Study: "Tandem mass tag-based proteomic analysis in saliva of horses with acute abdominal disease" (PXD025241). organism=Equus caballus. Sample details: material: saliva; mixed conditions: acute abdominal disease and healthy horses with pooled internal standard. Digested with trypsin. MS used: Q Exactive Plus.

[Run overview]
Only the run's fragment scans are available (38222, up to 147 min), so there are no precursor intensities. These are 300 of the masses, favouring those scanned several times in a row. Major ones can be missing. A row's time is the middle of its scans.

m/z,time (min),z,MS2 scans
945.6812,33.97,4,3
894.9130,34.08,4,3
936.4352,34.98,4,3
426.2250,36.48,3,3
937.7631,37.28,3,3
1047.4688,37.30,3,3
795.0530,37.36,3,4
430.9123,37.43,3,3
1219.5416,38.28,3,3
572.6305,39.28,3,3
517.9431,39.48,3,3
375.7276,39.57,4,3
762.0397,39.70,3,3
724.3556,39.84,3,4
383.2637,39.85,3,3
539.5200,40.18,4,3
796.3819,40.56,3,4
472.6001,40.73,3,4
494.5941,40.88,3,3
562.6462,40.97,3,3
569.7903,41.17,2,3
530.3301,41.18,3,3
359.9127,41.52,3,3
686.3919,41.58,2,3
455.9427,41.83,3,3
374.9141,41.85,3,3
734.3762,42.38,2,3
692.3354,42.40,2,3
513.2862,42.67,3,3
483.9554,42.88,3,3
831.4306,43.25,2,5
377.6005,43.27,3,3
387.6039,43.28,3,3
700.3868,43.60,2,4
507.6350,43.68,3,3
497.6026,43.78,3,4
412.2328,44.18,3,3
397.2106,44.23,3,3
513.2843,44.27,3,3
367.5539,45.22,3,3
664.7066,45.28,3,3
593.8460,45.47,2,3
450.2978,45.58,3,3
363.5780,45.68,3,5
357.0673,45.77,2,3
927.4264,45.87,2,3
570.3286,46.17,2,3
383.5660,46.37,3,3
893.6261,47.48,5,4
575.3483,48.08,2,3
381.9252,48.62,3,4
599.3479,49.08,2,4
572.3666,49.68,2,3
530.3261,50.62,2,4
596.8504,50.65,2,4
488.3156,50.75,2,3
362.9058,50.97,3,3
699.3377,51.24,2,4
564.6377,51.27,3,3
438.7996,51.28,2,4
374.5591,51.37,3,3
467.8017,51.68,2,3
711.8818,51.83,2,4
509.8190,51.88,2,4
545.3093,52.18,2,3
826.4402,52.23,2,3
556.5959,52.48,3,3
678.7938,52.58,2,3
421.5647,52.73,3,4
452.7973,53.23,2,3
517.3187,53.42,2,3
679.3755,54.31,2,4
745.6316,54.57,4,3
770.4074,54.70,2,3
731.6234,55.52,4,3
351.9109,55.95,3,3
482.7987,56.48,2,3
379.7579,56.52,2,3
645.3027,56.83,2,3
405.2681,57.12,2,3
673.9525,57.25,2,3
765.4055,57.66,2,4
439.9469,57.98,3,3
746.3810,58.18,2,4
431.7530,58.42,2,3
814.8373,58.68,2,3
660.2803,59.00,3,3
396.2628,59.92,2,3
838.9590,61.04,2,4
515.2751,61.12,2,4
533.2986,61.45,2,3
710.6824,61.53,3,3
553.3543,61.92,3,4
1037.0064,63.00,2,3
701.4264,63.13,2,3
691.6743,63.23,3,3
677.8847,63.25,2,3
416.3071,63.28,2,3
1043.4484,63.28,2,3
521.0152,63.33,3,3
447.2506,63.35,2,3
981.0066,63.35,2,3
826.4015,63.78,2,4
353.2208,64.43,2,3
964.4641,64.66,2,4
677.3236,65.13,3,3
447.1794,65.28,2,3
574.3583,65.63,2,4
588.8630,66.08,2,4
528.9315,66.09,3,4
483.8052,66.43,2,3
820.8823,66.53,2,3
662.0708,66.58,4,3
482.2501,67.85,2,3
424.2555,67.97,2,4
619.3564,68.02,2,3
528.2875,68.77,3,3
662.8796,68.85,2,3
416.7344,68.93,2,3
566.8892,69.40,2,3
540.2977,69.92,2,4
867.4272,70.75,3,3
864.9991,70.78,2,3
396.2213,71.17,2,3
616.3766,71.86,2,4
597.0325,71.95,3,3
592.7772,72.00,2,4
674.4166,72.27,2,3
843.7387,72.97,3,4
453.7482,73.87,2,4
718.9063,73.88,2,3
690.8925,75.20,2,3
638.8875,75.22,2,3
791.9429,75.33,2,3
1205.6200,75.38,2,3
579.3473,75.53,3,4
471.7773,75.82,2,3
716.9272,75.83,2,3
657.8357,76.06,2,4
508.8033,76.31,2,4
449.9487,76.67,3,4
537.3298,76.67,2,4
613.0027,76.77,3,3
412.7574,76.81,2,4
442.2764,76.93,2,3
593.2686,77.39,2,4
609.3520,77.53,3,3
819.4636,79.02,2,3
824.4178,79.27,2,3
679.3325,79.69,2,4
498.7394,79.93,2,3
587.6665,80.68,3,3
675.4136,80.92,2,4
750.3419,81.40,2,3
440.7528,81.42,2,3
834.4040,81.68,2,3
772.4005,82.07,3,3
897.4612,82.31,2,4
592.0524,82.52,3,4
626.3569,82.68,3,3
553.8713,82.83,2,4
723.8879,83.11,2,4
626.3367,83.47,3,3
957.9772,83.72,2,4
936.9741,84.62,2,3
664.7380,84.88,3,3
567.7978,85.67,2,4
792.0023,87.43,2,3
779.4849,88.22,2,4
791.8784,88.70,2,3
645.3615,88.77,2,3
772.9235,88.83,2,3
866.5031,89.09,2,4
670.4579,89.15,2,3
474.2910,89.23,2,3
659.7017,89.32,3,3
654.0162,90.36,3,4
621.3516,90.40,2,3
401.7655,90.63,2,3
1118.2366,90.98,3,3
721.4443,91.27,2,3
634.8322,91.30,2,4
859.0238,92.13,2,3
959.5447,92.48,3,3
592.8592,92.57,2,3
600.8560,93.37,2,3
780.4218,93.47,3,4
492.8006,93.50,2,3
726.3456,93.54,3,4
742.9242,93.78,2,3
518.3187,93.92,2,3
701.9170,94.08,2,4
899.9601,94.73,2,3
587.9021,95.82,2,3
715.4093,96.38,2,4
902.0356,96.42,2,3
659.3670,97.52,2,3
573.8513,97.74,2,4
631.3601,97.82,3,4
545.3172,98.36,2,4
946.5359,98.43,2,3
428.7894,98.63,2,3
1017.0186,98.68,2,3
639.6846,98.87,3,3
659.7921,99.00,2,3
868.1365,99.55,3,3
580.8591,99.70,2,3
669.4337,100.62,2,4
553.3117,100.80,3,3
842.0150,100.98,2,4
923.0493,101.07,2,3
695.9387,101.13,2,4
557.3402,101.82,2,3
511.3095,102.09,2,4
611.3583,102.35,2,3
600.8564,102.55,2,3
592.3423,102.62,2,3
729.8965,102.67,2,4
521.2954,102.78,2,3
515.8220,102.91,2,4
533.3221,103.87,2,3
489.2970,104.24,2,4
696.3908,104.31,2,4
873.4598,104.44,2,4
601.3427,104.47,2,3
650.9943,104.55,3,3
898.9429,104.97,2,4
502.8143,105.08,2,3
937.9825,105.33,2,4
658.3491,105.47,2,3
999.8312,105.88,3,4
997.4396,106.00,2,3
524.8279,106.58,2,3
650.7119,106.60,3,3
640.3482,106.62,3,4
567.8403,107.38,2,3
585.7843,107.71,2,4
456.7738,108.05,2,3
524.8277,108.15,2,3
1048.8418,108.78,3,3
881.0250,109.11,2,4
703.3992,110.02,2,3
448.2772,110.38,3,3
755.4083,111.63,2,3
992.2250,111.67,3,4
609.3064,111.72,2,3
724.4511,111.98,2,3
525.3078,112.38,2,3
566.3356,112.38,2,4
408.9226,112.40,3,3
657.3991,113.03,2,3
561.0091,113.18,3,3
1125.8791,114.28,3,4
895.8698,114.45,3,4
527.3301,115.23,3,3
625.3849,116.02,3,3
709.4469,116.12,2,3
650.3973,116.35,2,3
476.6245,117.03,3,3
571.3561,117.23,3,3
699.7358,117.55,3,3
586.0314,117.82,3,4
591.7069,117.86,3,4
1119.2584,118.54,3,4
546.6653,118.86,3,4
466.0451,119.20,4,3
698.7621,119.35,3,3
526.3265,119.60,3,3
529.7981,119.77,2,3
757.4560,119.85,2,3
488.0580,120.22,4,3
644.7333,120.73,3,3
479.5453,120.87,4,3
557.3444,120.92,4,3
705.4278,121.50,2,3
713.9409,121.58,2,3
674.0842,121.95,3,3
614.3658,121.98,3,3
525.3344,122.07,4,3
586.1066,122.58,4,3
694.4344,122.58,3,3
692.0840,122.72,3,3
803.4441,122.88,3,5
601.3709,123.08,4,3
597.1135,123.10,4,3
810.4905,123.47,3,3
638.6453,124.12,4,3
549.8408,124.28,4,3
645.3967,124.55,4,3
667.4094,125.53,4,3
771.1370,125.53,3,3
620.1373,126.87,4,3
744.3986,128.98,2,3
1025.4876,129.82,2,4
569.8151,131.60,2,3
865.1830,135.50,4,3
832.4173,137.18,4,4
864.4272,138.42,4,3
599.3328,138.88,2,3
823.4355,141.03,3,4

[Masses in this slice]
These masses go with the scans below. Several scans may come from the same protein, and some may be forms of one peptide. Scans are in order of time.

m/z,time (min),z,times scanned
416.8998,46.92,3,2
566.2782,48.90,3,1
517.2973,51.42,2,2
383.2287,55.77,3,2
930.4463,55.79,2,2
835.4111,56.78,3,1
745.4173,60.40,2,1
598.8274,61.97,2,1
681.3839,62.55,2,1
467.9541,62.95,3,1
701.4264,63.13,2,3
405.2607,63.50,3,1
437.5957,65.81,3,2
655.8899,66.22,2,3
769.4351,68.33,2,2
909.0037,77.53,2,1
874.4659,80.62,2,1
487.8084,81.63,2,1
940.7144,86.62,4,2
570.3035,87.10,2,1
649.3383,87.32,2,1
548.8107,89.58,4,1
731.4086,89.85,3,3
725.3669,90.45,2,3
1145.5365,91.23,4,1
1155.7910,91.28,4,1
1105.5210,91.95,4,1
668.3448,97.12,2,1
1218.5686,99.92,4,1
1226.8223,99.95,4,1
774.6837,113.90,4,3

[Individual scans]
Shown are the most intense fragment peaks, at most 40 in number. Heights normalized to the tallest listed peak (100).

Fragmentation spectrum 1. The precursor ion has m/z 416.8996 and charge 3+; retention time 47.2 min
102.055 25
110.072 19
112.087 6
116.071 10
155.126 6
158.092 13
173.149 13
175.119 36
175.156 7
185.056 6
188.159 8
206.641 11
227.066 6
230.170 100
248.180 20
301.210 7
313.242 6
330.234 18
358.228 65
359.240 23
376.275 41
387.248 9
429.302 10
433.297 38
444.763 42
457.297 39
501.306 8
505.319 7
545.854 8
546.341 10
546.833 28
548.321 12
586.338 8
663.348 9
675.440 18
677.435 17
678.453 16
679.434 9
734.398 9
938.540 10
Possible identities:
1. (tmt)-QVEDDGK(tmt) - secure, 99%
Peak identities: 376.275 y1, 433.297 y2, 548.321 y3, 663.348 y4, 358.228 b1, 457.297 b2, 586.338 b3, 330.234 a1, 429.302 a2, 102.055 immonium E, 230.170 whole tag

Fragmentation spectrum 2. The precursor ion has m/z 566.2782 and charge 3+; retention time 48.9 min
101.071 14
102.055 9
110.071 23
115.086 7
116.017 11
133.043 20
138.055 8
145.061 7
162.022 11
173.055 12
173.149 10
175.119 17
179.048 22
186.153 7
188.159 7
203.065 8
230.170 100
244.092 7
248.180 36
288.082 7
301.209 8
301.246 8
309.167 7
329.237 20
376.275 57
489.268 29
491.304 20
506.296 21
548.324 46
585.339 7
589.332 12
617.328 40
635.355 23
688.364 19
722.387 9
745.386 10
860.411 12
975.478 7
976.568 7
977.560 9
Possible identities:
1. (tmt)-VC(cam)QAGDDSSGDK(tmt) - secure, 99%
Peak identities: 376.275 y1, 491.304 y2, 548.324 y3, 635.355 y4, 722.387 y5, 329.237 b1, 489.268 b2, 617.328 b3, 688.364 b4, 745.386 b5, 860.411 b6, 301.246 a1, 589.332 a3, 145.061 int SG, 173.055 int GD, 203.065 int DS, 244.092 int AGD, 288.082 int GDD, 101.071 immonium Q, 133.043 immonium C(cam), 230.170 whole tag

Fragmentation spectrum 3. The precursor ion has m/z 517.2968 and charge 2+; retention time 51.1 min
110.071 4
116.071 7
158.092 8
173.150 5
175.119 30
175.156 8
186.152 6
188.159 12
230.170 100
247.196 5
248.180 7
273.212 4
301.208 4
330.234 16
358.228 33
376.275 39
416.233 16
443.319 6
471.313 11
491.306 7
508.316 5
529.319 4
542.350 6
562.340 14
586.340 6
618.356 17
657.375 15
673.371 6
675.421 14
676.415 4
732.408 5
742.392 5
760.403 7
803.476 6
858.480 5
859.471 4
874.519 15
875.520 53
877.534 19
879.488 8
Possible identities:
1. (tmt)-ADLGSSVR - secure, 99%
Peak identities: 175.119 y1, 618.356 y6, 301.208 b1, 416.233 b2, 529.319 b3, 586.340 b4, 673.371 b5, 760.403 b6, 859.471 b7, 158.092 y1-NH3, 742.392 b6-H2O, 273.212 a1, 732.408 a6, 230.170 whole tag

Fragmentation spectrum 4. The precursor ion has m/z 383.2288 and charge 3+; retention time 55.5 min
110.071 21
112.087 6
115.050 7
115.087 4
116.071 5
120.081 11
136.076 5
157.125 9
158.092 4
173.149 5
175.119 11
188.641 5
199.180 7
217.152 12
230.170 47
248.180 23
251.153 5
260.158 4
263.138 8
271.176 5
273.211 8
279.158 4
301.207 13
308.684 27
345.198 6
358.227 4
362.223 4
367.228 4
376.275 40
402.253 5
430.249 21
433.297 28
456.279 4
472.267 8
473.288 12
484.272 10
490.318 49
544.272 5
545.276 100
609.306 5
Possible identities:
1. (tmt)-AEDLGGK(tmt) - secure, 98%
Peak identities: 376.275 y1, 188.641 y1++, 433.297 y2, 217.152 y2++, 490.318 y3, 301.207 b1, 430.249 b2, 545.276 b3, 473.288 y3-NH3, 273.211 a1, 402.253 a2, 115.050 int GG, 230.170 whole tag

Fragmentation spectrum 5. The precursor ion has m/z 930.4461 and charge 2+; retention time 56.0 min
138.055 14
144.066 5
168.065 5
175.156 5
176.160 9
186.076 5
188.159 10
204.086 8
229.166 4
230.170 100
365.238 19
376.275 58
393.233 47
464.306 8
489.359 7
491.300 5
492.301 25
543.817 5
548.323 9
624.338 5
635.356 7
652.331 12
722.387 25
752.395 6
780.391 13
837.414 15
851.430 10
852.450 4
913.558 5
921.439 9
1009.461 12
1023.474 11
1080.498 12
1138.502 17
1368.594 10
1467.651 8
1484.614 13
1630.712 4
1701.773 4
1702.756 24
Relative to scan 2, this peptide measures about 163.06 Da heavier. Recurring here: that scan's y1, y2, y3, y4 and y5. Moved by the same mass: scan 2's b1 to 492.301 (b2 here), b2 to 652.331 (b3 here), b3 to 780.391 (b4 here), b4 to 851.430 (b5 here), b6 to 1023.474 (b7 here).
Possible identities:
1. (tmt)-YVC(cam)QAGDDSSGDK(tmt) - secure, 99%
Peak identities: 376.275 y1, 491.300 y2, 548.323 y3, 635.356 y4, 722.387 y5, 837.414 y6, 1009.461 y8, 1080.498 y9, 1368.594 y11, 1467.651 y12, 393.233 b1, 492.301 b2, 652.331 b3, 780.391 b4, 851.430 b5, 1023.474 b7, 1138.502 b8, 1484.614 b12, 365.238 a1, 464.306 a2, 624.338 a3, 752.395 a4, 921.439 prec-H2O++, 230.170 whole tag

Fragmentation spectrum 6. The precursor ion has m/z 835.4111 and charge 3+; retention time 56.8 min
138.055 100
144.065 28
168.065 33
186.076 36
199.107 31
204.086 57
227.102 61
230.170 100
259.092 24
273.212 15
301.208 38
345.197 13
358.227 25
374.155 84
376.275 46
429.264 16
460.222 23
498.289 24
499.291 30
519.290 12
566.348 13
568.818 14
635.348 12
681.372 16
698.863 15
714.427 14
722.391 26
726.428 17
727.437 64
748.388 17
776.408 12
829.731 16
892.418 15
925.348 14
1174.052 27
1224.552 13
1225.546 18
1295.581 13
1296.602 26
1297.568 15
Relative to scan 5, this peptide measures about 644.33 Da heavier. The peaks in common include that scan's y1, y4 and y5.
Possible identities:
1. (tmt)-DDGK(tmt)YVC(cam)QAGDDSSGDK(tmt) - secure, 99%
Peak identities: 376.275 y1, 635.348 y4, 722.391 y5, 345.197 b1, 460.222 b2, 519.290 b5++, 568.818 b6++, 748.388 b9++, 829.731 prec-NH3+++, 230.170 whole tag

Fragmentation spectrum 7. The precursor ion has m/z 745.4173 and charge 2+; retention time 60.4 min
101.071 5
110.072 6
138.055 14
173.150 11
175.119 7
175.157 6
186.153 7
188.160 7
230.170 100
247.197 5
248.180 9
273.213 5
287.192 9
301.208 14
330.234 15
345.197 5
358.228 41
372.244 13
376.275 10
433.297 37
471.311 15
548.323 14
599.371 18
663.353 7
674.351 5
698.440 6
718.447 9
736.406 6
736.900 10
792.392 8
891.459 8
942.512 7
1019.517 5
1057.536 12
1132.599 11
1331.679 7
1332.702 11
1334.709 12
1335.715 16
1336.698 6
Compared with scan 1, the neutral mass is about 241.14 Da heavier. Recurring here: that scan's b1, y1, y2, y3 and y4. Moved by the same mass: scan 1's b2 to 698.440 (b4 here).
Possible identities:
1. (tmt)-QLQVEDDGK(tmt) - secure, 99%
Peak identities: 376.275 y1, 433.297 y2, 548.323 y3, 663.353 y4, 792.392 y5, 891.459 y6, 1019.517 y7, 1132.599 y8, 358.228 b1, 471.311 b2, 599.371 b3, 698.440 b4, 942.512 b6, 1057.536 b7, 330.234 a1, 736.406 prec-H2O++, 736.900 prec-NH3++, 101.071 immonium Q, 230.170 whole tag

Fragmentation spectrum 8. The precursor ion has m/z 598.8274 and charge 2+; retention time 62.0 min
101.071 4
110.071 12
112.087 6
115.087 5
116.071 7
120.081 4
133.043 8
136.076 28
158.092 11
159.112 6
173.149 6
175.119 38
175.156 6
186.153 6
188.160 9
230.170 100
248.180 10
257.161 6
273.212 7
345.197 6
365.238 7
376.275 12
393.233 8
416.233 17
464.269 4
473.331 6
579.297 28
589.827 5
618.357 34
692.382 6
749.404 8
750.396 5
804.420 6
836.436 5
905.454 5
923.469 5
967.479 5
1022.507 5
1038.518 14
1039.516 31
Compared with scan 3, this peptide measures about 163.06 Da heavier. The peaks in common include scan 3's y1 and y6. Shifted by that mass: scan 3's b1 to 464.269 (b2 here), b2 to 579.297 (b3 here), b3 to 692.382 (b4 here), b4 to 749.404 (b5 here), b5 to 836.436 (b6 here).
Possible identities:
1. (tmt)-YADLGSSVR - secure, 99%
Peak identities: 175.119 y1, 618.357 y6, 804.420 y8, 393.233 b1, 464.269 b2, 579.297 b3, 692.382 b4, 749.404 b5, 836.436 b6, 923.469 b7, 158.092 y1-NH3, 257.161 y2-NH3, 905.454 b7-H2O, 365.238 a1, 589.827 prec-H2O++, 112.087 immonium R-NH3, 136.076 immonium Y, 230.170 whole tag

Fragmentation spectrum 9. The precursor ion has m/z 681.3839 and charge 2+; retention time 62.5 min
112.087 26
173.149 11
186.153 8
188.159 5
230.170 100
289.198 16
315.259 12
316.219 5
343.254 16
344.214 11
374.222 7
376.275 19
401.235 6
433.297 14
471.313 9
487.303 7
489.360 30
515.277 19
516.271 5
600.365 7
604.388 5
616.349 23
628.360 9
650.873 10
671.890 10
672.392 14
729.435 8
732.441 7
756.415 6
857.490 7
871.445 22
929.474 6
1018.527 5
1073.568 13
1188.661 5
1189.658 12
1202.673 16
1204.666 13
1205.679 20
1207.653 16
Possible identities:
1. (tmt)-LQVEDDGK(tmt) - uncertain, 50%
Peak identities: 376.275 y1, 433.297 y2, 343.254 b1, 471.313 b2, 929.474 b6, 315.259 a1, 230.170 whole tag

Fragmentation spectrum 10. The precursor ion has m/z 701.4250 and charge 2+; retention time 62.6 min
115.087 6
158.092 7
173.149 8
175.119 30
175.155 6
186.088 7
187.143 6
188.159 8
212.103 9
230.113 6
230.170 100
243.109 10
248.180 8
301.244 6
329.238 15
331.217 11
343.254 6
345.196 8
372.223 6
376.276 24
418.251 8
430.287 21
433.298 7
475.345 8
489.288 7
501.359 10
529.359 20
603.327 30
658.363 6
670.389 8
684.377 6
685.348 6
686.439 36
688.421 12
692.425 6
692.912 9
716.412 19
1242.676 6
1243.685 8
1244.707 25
Possible identities:
1. (tmt)-TSANLPNVK(tmt) - secure, 99%
Peak identities: 376.276 y1, 475.345 y2, 686.439 y4, 331.217 b1, 418.251 b2, 489.288 b3, 603.327 b4, 716.412 b5, 688.421 a5, 692.425 prec-H2O++, 692.912 prec-NH3++, 230.170 whole tag

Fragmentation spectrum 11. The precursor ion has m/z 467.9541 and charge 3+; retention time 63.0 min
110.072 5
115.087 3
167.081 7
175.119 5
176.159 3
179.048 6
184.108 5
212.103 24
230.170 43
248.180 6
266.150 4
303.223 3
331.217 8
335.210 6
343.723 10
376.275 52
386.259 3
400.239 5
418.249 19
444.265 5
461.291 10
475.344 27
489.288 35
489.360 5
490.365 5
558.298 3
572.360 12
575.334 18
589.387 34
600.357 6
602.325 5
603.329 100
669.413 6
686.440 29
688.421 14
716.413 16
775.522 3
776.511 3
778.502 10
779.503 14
The same neutral mass as scan 10, at another charge and at about the same time. The peaks in common include that scan's b1, b2, b3, b4, b5, y1, y2 and y4.
Possible identities:
1. (tmt)-TSANLPNVK(tmt) - secure, 99%
Peak identities: 376.275 y1, 475.344 y2, 589.387 y3, 686.440 y4, 343.723 y4++, 331.217 b1, 418.249 b2, 489.288 b3, 603.329 b4, 716.413 b5, 572.360 y3-NH3, 669.413 y4-NH3, 335.210 y4-NH3++, 400.239 b2-H2O, 303.223 a1, 461.291 a3, 575.334 a4, 688.421 a5, 184.108 int PN-CO, 212.103 int PN, 230.170 whole tag

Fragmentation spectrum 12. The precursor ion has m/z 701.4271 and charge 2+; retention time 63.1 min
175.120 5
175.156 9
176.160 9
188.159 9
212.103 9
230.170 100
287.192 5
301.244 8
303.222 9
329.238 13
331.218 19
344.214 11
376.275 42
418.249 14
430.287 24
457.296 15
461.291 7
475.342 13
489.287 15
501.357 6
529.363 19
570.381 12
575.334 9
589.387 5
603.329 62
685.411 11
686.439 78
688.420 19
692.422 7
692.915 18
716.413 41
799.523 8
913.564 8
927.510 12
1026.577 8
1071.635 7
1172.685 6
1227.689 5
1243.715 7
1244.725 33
Same neutral mass as scan 11, in a different charge state and at about the same time. Recurring here: that scan's b2, b3, b4, b5, y1, y2, y3 and y4.
Possible identities:
1. (tmt)-TSANLPNVK(tmt) - secure, 99%
Peak identities: 376.275 y1, 475.342 y2, 589.387 y3, 686.439 y4, 799.523 y5, 913.564 y6, 1071.635 y8, 331.218 b1, 418.249 b2, 489.287 b3, 603.329 b4, 716.413 b5, 927.510 b7, 1026.577 b8, 303.222 a1, 461.291 a3, 575.334 a4, 688.420 a5, 692.422 prec-H2O++, 692.915 prec-NH3++, 212.103 int PN, 230.170 whole tag

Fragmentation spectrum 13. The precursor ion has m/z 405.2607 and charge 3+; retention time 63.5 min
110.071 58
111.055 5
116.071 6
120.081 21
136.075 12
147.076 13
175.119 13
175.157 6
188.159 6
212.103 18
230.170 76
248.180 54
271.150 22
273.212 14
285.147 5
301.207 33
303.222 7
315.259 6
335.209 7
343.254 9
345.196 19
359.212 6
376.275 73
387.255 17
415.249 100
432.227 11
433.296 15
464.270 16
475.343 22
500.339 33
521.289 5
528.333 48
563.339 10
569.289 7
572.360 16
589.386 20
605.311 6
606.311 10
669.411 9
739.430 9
Compared with scan 10, this peptide measures about 188.08 Da lighter. Shared peaks include that scan's y1 and y2. Moved by the same mass: scan 10's b3 to 301.207 (b1 here), b4 to 415.249 (b2 here), b5 to 528.333 (b3 here).
Possible identities:
1. (tmt)-ANLPNVK(tmt) - secure, 99%
Peak identities: 376.275 y1, 475.343 y2, 589.386 y3, 301.207 b1, 415.249 b2, 528.333 b3, 739.430 b5, 572.360 y3-NH3, 669.411 y4-NH3, 335.209 y4-NH3++, 273.212 a1, 387.255 a2, 500.339 a3, 212.103 int PN, 230.170 whole tag

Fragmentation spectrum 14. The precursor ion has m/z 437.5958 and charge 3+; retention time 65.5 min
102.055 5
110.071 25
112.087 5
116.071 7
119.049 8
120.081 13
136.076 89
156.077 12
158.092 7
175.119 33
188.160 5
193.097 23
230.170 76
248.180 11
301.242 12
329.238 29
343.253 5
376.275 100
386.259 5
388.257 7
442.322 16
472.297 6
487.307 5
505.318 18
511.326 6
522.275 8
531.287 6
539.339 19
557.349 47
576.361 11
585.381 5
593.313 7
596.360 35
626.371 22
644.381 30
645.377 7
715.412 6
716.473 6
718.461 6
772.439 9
Possible identities:
1. (tmt)-VIDSAGYK(tmt) - secure, 99%
Peak identities: 376.275 y1, 539.339 y2, 596.360 y3, 329.238 b1, 442.322 b2, 557.349 b3, 644.381 b4, 715.412 b5, 772.439 b6, 626.371 b4-H2O, 301.242 a1, 136.076 immonium Y, 230.170 whole tag

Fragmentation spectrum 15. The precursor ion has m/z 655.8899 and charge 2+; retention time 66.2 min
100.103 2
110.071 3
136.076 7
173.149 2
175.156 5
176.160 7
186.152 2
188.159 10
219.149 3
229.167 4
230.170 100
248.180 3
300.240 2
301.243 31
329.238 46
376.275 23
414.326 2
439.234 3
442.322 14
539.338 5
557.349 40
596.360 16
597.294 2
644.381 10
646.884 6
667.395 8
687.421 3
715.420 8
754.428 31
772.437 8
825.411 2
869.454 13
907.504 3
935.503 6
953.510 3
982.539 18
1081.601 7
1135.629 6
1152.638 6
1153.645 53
Same neutral mass as scan 14, in a different charge state. The peaks in common include scan 14's b2, b3, b4, b5, b6, y1, y2 and y3.
Possible identities:
1. (tmt)-VIDSAGYK(tmt) - secure, 99%
Peak identities: 376.275 y1, 539.338 y2, 596.360 y3, 667.395 y4, 754.428 y5, 869.454 y6, 982.539 y7, 329.238 b1, 442.322 b2, 557.349 b3, 644.381 b4, 715.420 b5, 772.437 b6, 935.503 b7, 301.243 a1, 414.326 a2, 687.421 a5, 907.504 a7, 646.884 prec-H2O++, 136.076 immonium Y, 230.170 whole tag

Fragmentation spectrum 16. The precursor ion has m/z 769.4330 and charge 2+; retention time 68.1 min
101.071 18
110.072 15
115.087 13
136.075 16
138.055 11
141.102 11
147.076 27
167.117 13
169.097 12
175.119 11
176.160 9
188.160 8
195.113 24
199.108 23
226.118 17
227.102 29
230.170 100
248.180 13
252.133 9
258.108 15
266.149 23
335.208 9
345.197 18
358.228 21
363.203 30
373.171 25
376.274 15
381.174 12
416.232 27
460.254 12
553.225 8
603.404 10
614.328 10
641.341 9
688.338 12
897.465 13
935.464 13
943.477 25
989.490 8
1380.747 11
Possible identities:
1. (tmt)-QVYAEDLGGK(tmt) - uncertain, 50%
Peak identities: 376.274 y1, 603.404 y4, 358.228 b1, 935.464 b6, 101.071 immonium Q, 136.075 immonium Y, 230.170 whole tag

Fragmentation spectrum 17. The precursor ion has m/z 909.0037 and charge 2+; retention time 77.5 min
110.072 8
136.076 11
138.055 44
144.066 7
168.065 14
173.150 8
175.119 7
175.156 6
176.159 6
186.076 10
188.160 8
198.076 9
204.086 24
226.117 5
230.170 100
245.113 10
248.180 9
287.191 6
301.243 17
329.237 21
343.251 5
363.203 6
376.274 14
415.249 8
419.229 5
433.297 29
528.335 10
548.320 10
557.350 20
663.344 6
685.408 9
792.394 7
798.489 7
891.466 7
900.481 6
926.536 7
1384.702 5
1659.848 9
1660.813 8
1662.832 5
Compared with scan 7, the neutral mass is about 327.17 Da heavier. Recurring here: that scan's y1, y2, y3, y4, y5 and y6. Moved by the same mass: scan 7's b1 to 685.408 (b4 here), b2 to 798.489 (b5 here), b3 to 926.536 (b6 here), b7 to 1384.702 (b10 here).
Possible identities:
1. (tmt)-VIDQLQVEDDGK(tmt) - secure, 99%
Peak identities: 376.274 y1, 433.297 y2, 548.320 y3, 663.344 y4, 792.394 y5, 891.466 y6, 329.237 b1, 557.350 b3, 685.408 b4, 798.489 b5, 926.536 b6, 1384.702 b10, 301.243 a1, 900.481 prec-NH3++, 230.170 whole tag

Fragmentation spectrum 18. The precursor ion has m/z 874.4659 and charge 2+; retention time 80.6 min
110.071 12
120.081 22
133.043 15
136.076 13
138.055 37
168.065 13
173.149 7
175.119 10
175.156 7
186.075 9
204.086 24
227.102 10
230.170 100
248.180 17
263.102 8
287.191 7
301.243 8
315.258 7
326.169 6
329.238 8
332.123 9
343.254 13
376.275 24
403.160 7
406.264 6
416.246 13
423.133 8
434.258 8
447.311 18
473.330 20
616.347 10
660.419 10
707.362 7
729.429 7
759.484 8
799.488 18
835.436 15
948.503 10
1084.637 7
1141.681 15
Possible identities:
1. FDC(cam)ALGPEVVNVAK(tmt) - secure, 99%
Peak identities: 376.275 y1, 447.311 y2, 660.419 y4, 759.484 y5, 1084.637 y8, 1141.681 y9, 263.102 b2, 423.133 b3, 326.169 int PEV, 120.081 immonium F, 133.043 immonium C(cam), 230.170 whole tag

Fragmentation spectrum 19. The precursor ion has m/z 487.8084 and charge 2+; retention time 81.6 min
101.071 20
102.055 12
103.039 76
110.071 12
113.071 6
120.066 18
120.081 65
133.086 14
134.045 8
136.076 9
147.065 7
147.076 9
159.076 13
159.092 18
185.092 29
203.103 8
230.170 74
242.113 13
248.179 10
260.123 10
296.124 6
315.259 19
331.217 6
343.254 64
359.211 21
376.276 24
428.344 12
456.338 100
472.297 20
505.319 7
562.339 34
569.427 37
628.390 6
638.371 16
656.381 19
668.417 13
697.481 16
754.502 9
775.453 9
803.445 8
Possible identities:
1. (tmt)-LIIQGTT - secure, 99%
Peak identities: 120.066 y1, 343.254 b1, 456.338 b2, 569.427 b3, 697.481 b4, 754.502 b5, 102.055 y1-H2O, 203.103 y2-H2O, 260.123 y3-H2O, 315.259 a1, 428.344 a2, 101.071 immonium Q, 230.170 whole tag

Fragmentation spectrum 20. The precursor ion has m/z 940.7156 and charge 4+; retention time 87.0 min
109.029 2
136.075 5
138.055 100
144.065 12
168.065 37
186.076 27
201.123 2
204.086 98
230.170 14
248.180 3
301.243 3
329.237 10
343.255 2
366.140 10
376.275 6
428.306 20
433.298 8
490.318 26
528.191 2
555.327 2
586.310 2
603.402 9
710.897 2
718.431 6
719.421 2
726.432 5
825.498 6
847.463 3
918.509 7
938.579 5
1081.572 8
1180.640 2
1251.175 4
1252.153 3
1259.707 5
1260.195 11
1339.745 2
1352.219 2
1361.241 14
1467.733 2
Possible identities:
1. (tmt)-VVPGSGVLNGTQVYAEDLGGK(tmt) carrying about 1241 Da of N-glycan of unsettled composition - probable, 90%
Peak identities: 376.275 y1, 433.298 y2, 490.318 y3, 603.402 y4, 718.431 y5, 847.463 y6, 918.509 y7, 1081.572 y8, 1180.640 y9, 329.237 b1, 428.306 b2, 726.432 b6, 825.498 b7, 938.579 b8, 301.243 a1, 138.055 oxonium HexNAc fragment, 144.065 oxonium HexNAc fragment, 168.065 oxonium HexNAc-2H2O, 186.076 oxonium HexNAc-H2O, 204.086 oxonium HexNAc, 366.140 oxonium HexHexNAc, 528.191 oxonium Hex2HexNAc, 1259.707 Y0++, 1361.241 Y1++, 136.075 immonium Y, 230.170 whole tag

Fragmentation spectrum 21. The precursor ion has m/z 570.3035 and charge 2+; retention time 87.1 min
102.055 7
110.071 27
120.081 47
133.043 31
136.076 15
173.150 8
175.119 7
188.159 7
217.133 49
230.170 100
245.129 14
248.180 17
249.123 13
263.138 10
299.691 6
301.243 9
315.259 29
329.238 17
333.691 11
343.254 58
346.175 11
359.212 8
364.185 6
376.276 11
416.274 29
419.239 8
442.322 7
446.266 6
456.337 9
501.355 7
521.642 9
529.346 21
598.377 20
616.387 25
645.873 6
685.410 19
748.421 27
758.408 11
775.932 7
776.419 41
Possible identities:
1. (tmt)-VSISC(cam)PFT - secure, 99%
Peak identities: 364.185 y3, 329.238 b1, 416.274 b2, 529.346 b3, 616.387 b4, 776.419 b5, 102.055 y1-H2O, 249.123 y2-H2O, 346.175 y3-H2O, 598.377 b4-H2O, 758.408 b5-H2O, 301.243 a1, 501.355 a3, 748.421 a5, 120.081 immonium F, 133.043 immonium C(cam), 230.170 whole tag

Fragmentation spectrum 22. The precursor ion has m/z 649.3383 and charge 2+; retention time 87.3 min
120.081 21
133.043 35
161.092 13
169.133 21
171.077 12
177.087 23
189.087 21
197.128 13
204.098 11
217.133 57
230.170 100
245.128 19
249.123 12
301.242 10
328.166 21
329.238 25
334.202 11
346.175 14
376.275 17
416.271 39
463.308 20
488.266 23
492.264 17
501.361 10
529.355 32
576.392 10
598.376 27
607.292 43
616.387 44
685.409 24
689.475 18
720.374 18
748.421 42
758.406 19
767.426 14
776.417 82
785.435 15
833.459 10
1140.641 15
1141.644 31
Against scan 21, this peptide measures about 158.07 Da heavier. Recurring here: scan 21's b1, b2, b3, b4 and b5.
Possible identities:
1. (tmt)-VSISC(cam)PFTSA - secure, 99%
Peak identities: 177.087 y2, 329.238 b1, 416.271 b2, 529.355 b3, 616.387 b4, 776.417 b5, 598.376 b4-H2O, 758.406 b5-H2O, 301.242 a1, 501.361 a3, 748.421 a5, 328.166 int PFT-H2O, 346.175 int PFT, 120.081 immonium F, 133.043 immonium C(cam), 230.170 whole tag

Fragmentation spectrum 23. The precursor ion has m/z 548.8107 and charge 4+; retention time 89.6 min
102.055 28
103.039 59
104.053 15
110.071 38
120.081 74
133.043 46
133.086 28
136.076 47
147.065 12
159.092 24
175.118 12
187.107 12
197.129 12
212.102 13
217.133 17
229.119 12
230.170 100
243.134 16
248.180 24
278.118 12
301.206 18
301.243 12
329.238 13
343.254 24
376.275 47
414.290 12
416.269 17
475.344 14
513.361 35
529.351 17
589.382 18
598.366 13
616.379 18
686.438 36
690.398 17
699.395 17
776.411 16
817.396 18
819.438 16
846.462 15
Against scan 11, the neutral mass is about 790.37 Da heavier. Recurring here: that scan's y1, y2, y3 and y4.
Possible identities:
1. (tmt)-VSISC(cam)PFTSANLPNVK(tmt) - secure, 99%
Peak identities: 376.275 y1, 475.344 y2, 589.382 y3, 686.438 y4, 329.238 b1, 416.269 b2, 529.351 b3, 616.379 b4, 776.411 b5, 598.366 b4-H2O, 301.243 a1, 120.081 immonium F, 133.043 immonium C(cam), 230.170 whole tag

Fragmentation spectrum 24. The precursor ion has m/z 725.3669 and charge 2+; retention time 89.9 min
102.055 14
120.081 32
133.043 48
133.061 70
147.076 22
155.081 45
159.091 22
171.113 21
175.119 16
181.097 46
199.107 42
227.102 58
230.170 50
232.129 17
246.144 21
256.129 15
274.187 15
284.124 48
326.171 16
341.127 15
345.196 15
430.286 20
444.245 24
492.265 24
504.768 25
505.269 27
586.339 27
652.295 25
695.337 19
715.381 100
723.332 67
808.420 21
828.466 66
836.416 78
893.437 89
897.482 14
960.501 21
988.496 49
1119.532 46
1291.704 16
Possible identities:
1. (tmt)-FDC(cam)ALGPEVVN - secure, 99%
Peak identities: 133.061 y1, 232.129 y2, 492.265 b2, 652.295 b3, 723.332 b4, 836.416 b5, 893.437 b6, 1119.532 b8, 695.337 a4, 808.420 a5, 284.124 int GPE, 326.171 int PEV, 102.055 immonium E, 120.081 immonium F, 133.043 immonium C(cam), 230.170 whole tag

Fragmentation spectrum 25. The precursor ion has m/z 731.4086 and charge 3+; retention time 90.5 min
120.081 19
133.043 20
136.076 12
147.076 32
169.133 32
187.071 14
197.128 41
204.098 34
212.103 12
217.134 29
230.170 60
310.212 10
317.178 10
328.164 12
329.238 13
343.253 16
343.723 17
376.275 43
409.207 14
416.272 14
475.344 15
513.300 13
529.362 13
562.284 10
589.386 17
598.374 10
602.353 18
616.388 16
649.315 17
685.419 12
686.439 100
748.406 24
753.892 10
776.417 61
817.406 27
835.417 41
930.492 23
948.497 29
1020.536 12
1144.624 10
Same neutral mass as scan 23, at another charge. Shared peaks include scan 23's b1, b2, b4, b5, y1, y2, y3 and y4.
Possible identities:
1. (tmt)-VSISC(cam)PFTSANLPNVK(tmt) - secure, 99%
Peak identities: 376.275 y1, 475.344 y2, 589.386 y3, 686.439 y4, 343.723 y4++, 329.238 b1, 416.272 b2, 616.388 b4, 776.417 b5, 1020.536 b7, 598.374 b4-H2O, 120.081 immonium F, 133.043 immonium C(cam), 230.170 whole tag

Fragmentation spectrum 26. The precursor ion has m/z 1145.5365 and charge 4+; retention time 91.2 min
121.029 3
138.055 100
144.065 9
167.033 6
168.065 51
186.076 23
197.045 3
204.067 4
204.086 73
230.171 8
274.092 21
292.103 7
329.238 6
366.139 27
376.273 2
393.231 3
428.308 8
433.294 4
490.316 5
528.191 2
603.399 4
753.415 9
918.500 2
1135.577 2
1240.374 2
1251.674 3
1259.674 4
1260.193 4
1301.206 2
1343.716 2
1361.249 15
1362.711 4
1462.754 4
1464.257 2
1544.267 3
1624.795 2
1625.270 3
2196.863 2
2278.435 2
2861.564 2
Possible identities: none found

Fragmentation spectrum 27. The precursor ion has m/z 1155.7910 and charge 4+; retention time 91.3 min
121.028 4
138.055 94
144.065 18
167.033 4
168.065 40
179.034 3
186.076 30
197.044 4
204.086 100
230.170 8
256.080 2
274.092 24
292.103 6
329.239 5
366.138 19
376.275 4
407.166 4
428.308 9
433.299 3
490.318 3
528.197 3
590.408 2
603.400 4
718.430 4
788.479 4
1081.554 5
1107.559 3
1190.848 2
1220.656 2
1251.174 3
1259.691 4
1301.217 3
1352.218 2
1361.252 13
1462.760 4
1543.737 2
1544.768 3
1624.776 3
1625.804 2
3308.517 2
Possible identities:
1. (tmt)-VVPGSGVLNGTQVYAEDLGGK(tmt), glycosylated (about 2102 Da of glycan, composition uncertain) - probable, 90%
Peak identities: 376.275 y1, 433.299 y2, 490.318 y3, 603.400 y4, 718.430 y5, 329.239 b1, 428.308 b2, 138.055 oxonium HexNAc fragment, 144.065 oxonium HexNAc fragment, 168.065 oxonium HexNAc-2H2O, 186.076 oxonium HexNAc-H2O, 204.086 oxonium HexNAc, 366.138 oxonium HexHexNAc, 528.197 oxonium Hex2HexNAc, 1259.691 Y0++, 1361.252 Y1++, 1462.760 Y2++, 230.170 whole tag

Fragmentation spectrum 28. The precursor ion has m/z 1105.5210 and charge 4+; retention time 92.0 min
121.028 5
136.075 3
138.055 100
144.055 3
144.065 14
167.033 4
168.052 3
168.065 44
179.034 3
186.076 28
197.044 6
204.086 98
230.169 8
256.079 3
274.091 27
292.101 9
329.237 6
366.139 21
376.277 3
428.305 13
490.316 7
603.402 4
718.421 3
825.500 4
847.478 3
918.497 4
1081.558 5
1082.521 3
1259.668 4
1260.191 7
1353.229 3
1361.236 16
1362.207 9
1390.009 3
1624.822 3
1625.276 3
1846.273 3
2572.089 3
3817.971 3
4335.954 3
Possible identities:
1. (tmt)-VVPGSGVLNGTQVYAEDLGGK(tmt) with an N-glycan of about 1899 Da, composition not settled, taking the precursor as the M+2 isotope peak - probable, 90%
Peak identities: 376.277 y1, 490.316 y3, 603.402 y4, 718.421 y5, 847.478 y6, 918.497 y7, 1081.558 y8, 329.237 b1, 428.305 b2, 825.500 b7, 138.055 oxonium HexNAc fragment, 144.065 oxonium HexNAc fragment, 168.065 oxonium HexNAc-2H2O, 186.076 oxonium HexNAc-H2O, 204.086 oxonium HexNAc, 366.139 oxonium HexHexNAc, 1361.236 Y1++, 1624.822 Y4++, 136.075 immonium Y, 230.169 whole tag

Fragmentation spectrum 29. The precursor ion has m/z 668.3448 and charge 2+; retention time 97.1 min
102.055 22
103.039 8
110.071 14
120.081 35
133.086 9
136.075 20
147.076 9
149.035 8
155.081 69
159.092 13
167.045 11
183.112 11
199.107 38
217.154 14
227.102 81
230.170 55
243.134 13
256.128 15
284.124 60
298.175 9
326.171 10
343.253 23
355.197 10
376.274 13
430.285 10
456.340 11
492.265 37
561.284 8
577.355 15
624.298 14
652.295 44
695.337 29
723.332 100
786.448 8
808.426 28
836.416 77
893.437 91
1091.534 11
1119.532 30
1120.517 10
Against scan 24, the neutral mass is about 114.04 Da lighter. Shared peaks include scan 24's b2, b3, b4, b5, b6 and b8.
Possible identities:
1. (tmt)-FDC(cam)ALGPEVV - secure, 99%
Peak identities: 217.154 y2, 492.265 b2, 652.295 b3, 723.332 b4, 836.416 b5, 893.437 b6, 1119.532 b8, 624.298 a3, 695.337 a4, 808.426 a5, 1091.534 a8, 155.081 int GP, 199.107 int PE-CO, 227.102 int PE, 284.124 int GPE, 326.171 int PEV, 102.055 immonium E, 120.081 immonium F, 230.170 whole tag

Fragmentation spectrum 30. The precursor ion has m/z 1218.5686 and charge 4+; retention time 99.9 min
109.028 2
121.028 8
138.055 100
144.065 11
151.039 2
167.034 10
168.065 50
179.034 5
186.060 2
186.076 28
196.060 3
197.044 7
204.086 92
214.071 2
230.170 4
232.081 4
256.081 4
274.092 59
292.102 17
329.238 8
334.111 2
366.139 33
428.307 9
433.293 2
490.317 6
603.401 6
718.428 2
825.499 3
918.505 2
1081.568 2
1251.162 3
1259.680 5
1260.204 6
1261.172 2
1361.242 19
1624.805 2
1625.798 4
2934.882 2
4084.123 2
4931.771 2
Possible identities: no confident match

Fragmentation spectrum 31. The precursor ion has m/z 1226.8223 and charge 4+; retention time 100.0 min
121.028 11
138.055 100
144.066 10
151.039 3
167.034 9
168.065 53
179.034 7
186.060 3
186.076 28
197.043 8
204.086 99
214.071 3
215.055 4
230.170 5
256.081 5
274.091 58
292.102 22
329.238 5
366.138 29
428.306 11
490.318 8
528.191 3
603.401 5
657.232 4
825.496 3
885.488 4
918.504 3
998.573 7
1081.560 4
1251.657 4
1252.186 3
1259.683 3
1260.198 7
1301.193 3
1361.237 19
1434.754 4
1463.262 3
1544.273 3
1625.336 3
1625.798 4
Possible identities:
1. (tmt)-VVPGSGVLNGTQVYAEDLGGK(tmt) plus an N-glycan near 2385 Da; its composition is open, taking the precursor as the M+1 isotope peak - probable, 90%
Peak identities: 490.318 y3, 603.401 y4, 918.504 y7, 1081.560 y8, 329.238 b1, 428.306 b2, 825.496 b7, 138.055 oxonium HexNAc fragment, 144.066 oxonium HexNAc fragment, 168.065 oxonium HexNAc-2H2O, 186.076 oxonium HexNAc-H2O, 204.086 oxonium HexNAc, 366.138 oxonium HexHexNAc, 528.191 oxonium Hex2HexNAc, 1259.683 Y0++, 1361.237 Y1++, 230.170 whole tag

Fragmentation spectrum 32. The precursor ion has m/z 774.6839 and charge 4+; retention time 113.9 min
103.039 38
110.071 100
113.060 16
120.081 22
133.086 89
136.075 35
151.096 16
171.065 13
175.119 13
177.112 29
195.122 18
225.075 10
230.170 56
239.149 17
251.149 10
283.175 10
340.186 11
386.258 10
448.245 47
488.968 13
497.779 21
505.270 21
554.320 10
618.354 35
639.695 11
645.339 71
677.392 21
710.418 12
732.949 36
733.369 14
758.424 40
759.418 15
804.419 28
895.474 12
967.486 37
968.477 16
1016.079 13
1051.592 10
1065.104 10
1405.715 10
Against scan 8, this peptide measures about 1899.07 Da heavier. The peaks in common include scan 8's y1, y6 and y8.
Possible identities:
1. (tmt)-SNVDLHVLK(tmt)PEPELVYADLGSSVR - secure, 99%
Peak identities: 175.119 y1, 448.245 y4, 505.270 y5, 618.354 y6, 804.419 y8, 967.486 y9, 1405.715 y13, 1051.592 y17++, 645.339 b4, 758.424 b5, 895.474 b6, 497.779 b7++, 554.320 b8++, 732.949 b9++, 488.968 b9+++, 639.695 b13+++, 677.392 b14+++, 1065.104 b15++, 710.418 b15+++, 251.149 int LH, 340.186 int PEL, 110.071 immonium H, 136.075 immonium Y, 230.170 whole tag

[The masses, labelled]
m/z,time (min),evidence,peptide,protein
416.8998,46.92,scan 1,(tmt)-QVEDDGK(tmt),PIGR
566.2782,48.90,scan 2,(tmt)-VC(cam)QAGDDSSGDK(tmt),PIGR
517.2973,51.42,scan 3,(tmt)-ADLGSSVR,PIGR
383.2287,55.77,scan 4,(tmt)-AEDLGGK(tmt),PIGR
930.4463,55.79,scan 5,(tmt)-YVC(cam)QAGDDSSGDK(tmt),PIGR
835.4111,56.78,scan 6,(tmt)-DDGK(tmt)YVC(cam)QAGDDSSGDK(tmt),PIGR
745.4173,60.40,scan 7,(tmt)-QLQVEDDGK(tmt),PIGR
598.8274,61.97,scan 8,(tmt)-YADLGSSVR,PIGR
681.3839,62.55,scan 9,(tmt)-LQVEDDGK(tmt) (only a guess),"PIGR, if the peptide is right"
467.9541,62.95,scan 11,(tmt)-TSANLPNVK(tmt),PIGR
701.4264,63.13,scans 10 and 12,(tmt)-TSANLPNVK(tmt),PIGR
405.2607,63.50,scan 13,(tmt)-ANLPNVK(tmt),PIGR
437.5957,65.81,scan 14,(tmt)-VIDSAGYK(tmt),PIGR
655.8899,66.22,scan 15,(tmt)-VIDSAGYK(tmt),PIGR
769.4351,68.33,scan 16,(tmt)-QVYAEDLGGK(tmt) (only a guess),"PIGR, if the peptide is right"
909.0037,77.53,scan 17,(tmt)-VIDQLQVEDDGK(tmt),PIGR
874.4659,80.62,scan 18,FDC(cam)ALGPEVVNVAK(tmt),PIGR
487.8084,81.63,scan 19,(tmt)-LIIQGTT,PIGR
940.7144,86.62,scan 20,"(tmt)-VVPGSGVLNGTQVYAEDLGGK(tmt), glycosylated (about 1241 Da of glycan, composition uncertain)",PIGR
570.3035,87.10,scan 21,(tmt)-VSISC(cam)PFT,PIGR
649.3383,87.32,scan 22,(tmt)-VSISC(cam)PFTSA,PIGR
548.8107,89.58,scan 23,(tmt)-VSISC(cam)PFTSANLPNVK(tmt),PIGR
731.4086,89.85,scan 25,(tmt)-VSISC(cam)PFTSANLPNVK(tmt),PIGR
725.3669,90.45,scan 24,(tmt)-FDC(cam)ALGPEVVN,PIGR
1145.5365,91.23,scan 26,unknown,-
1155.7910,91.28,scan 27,"(tmt)-VVPGSGVLNGTQVYAEDLGGK(tmt) with an N-glycan of about 2102 Da, composition not settled",PIGR
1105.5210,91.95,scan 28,"(tmt)-VVPGSGVLNGTQVYAEDLGGK(tmt) carrying about 1899 Da of N-glycan of unsettled composition, taking the precursor as the M+2 isotope peak",PIGR
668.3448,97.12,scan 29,(tmt)-FDC(cam)ALGPEVV,PIGR
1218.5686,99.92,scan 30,unknown,-
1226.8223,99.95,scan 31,"(tmt)-VVPGSGVLNGTQVYAEDLGGK(tmt) with an N-glycan of about 2385 Da, composition not settled, taking the precursor as the M+1 isotope peak",PIGR
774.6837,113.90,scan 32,(tmt)-SNVDLHVLK(tmt)PEPELVYADLGSSVR,PIGR

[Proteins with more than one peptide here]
- Scans 1, 2, 3, 4, 5, 6, 7, 8, 10, 11, 12, 13, 14, 15, 17, 18, 19, 20, 21, 22, 23, 24, 25, 27, 28, 29, 31 and 32: 21 peptides of Polymeric immunoglobulin receptor (PIGR, A0A9L0T780). These scans cover residues 227-263, 277-284, 294-300 and 307-369 of its 862 residues. Scans 9 and 16 may belong here too.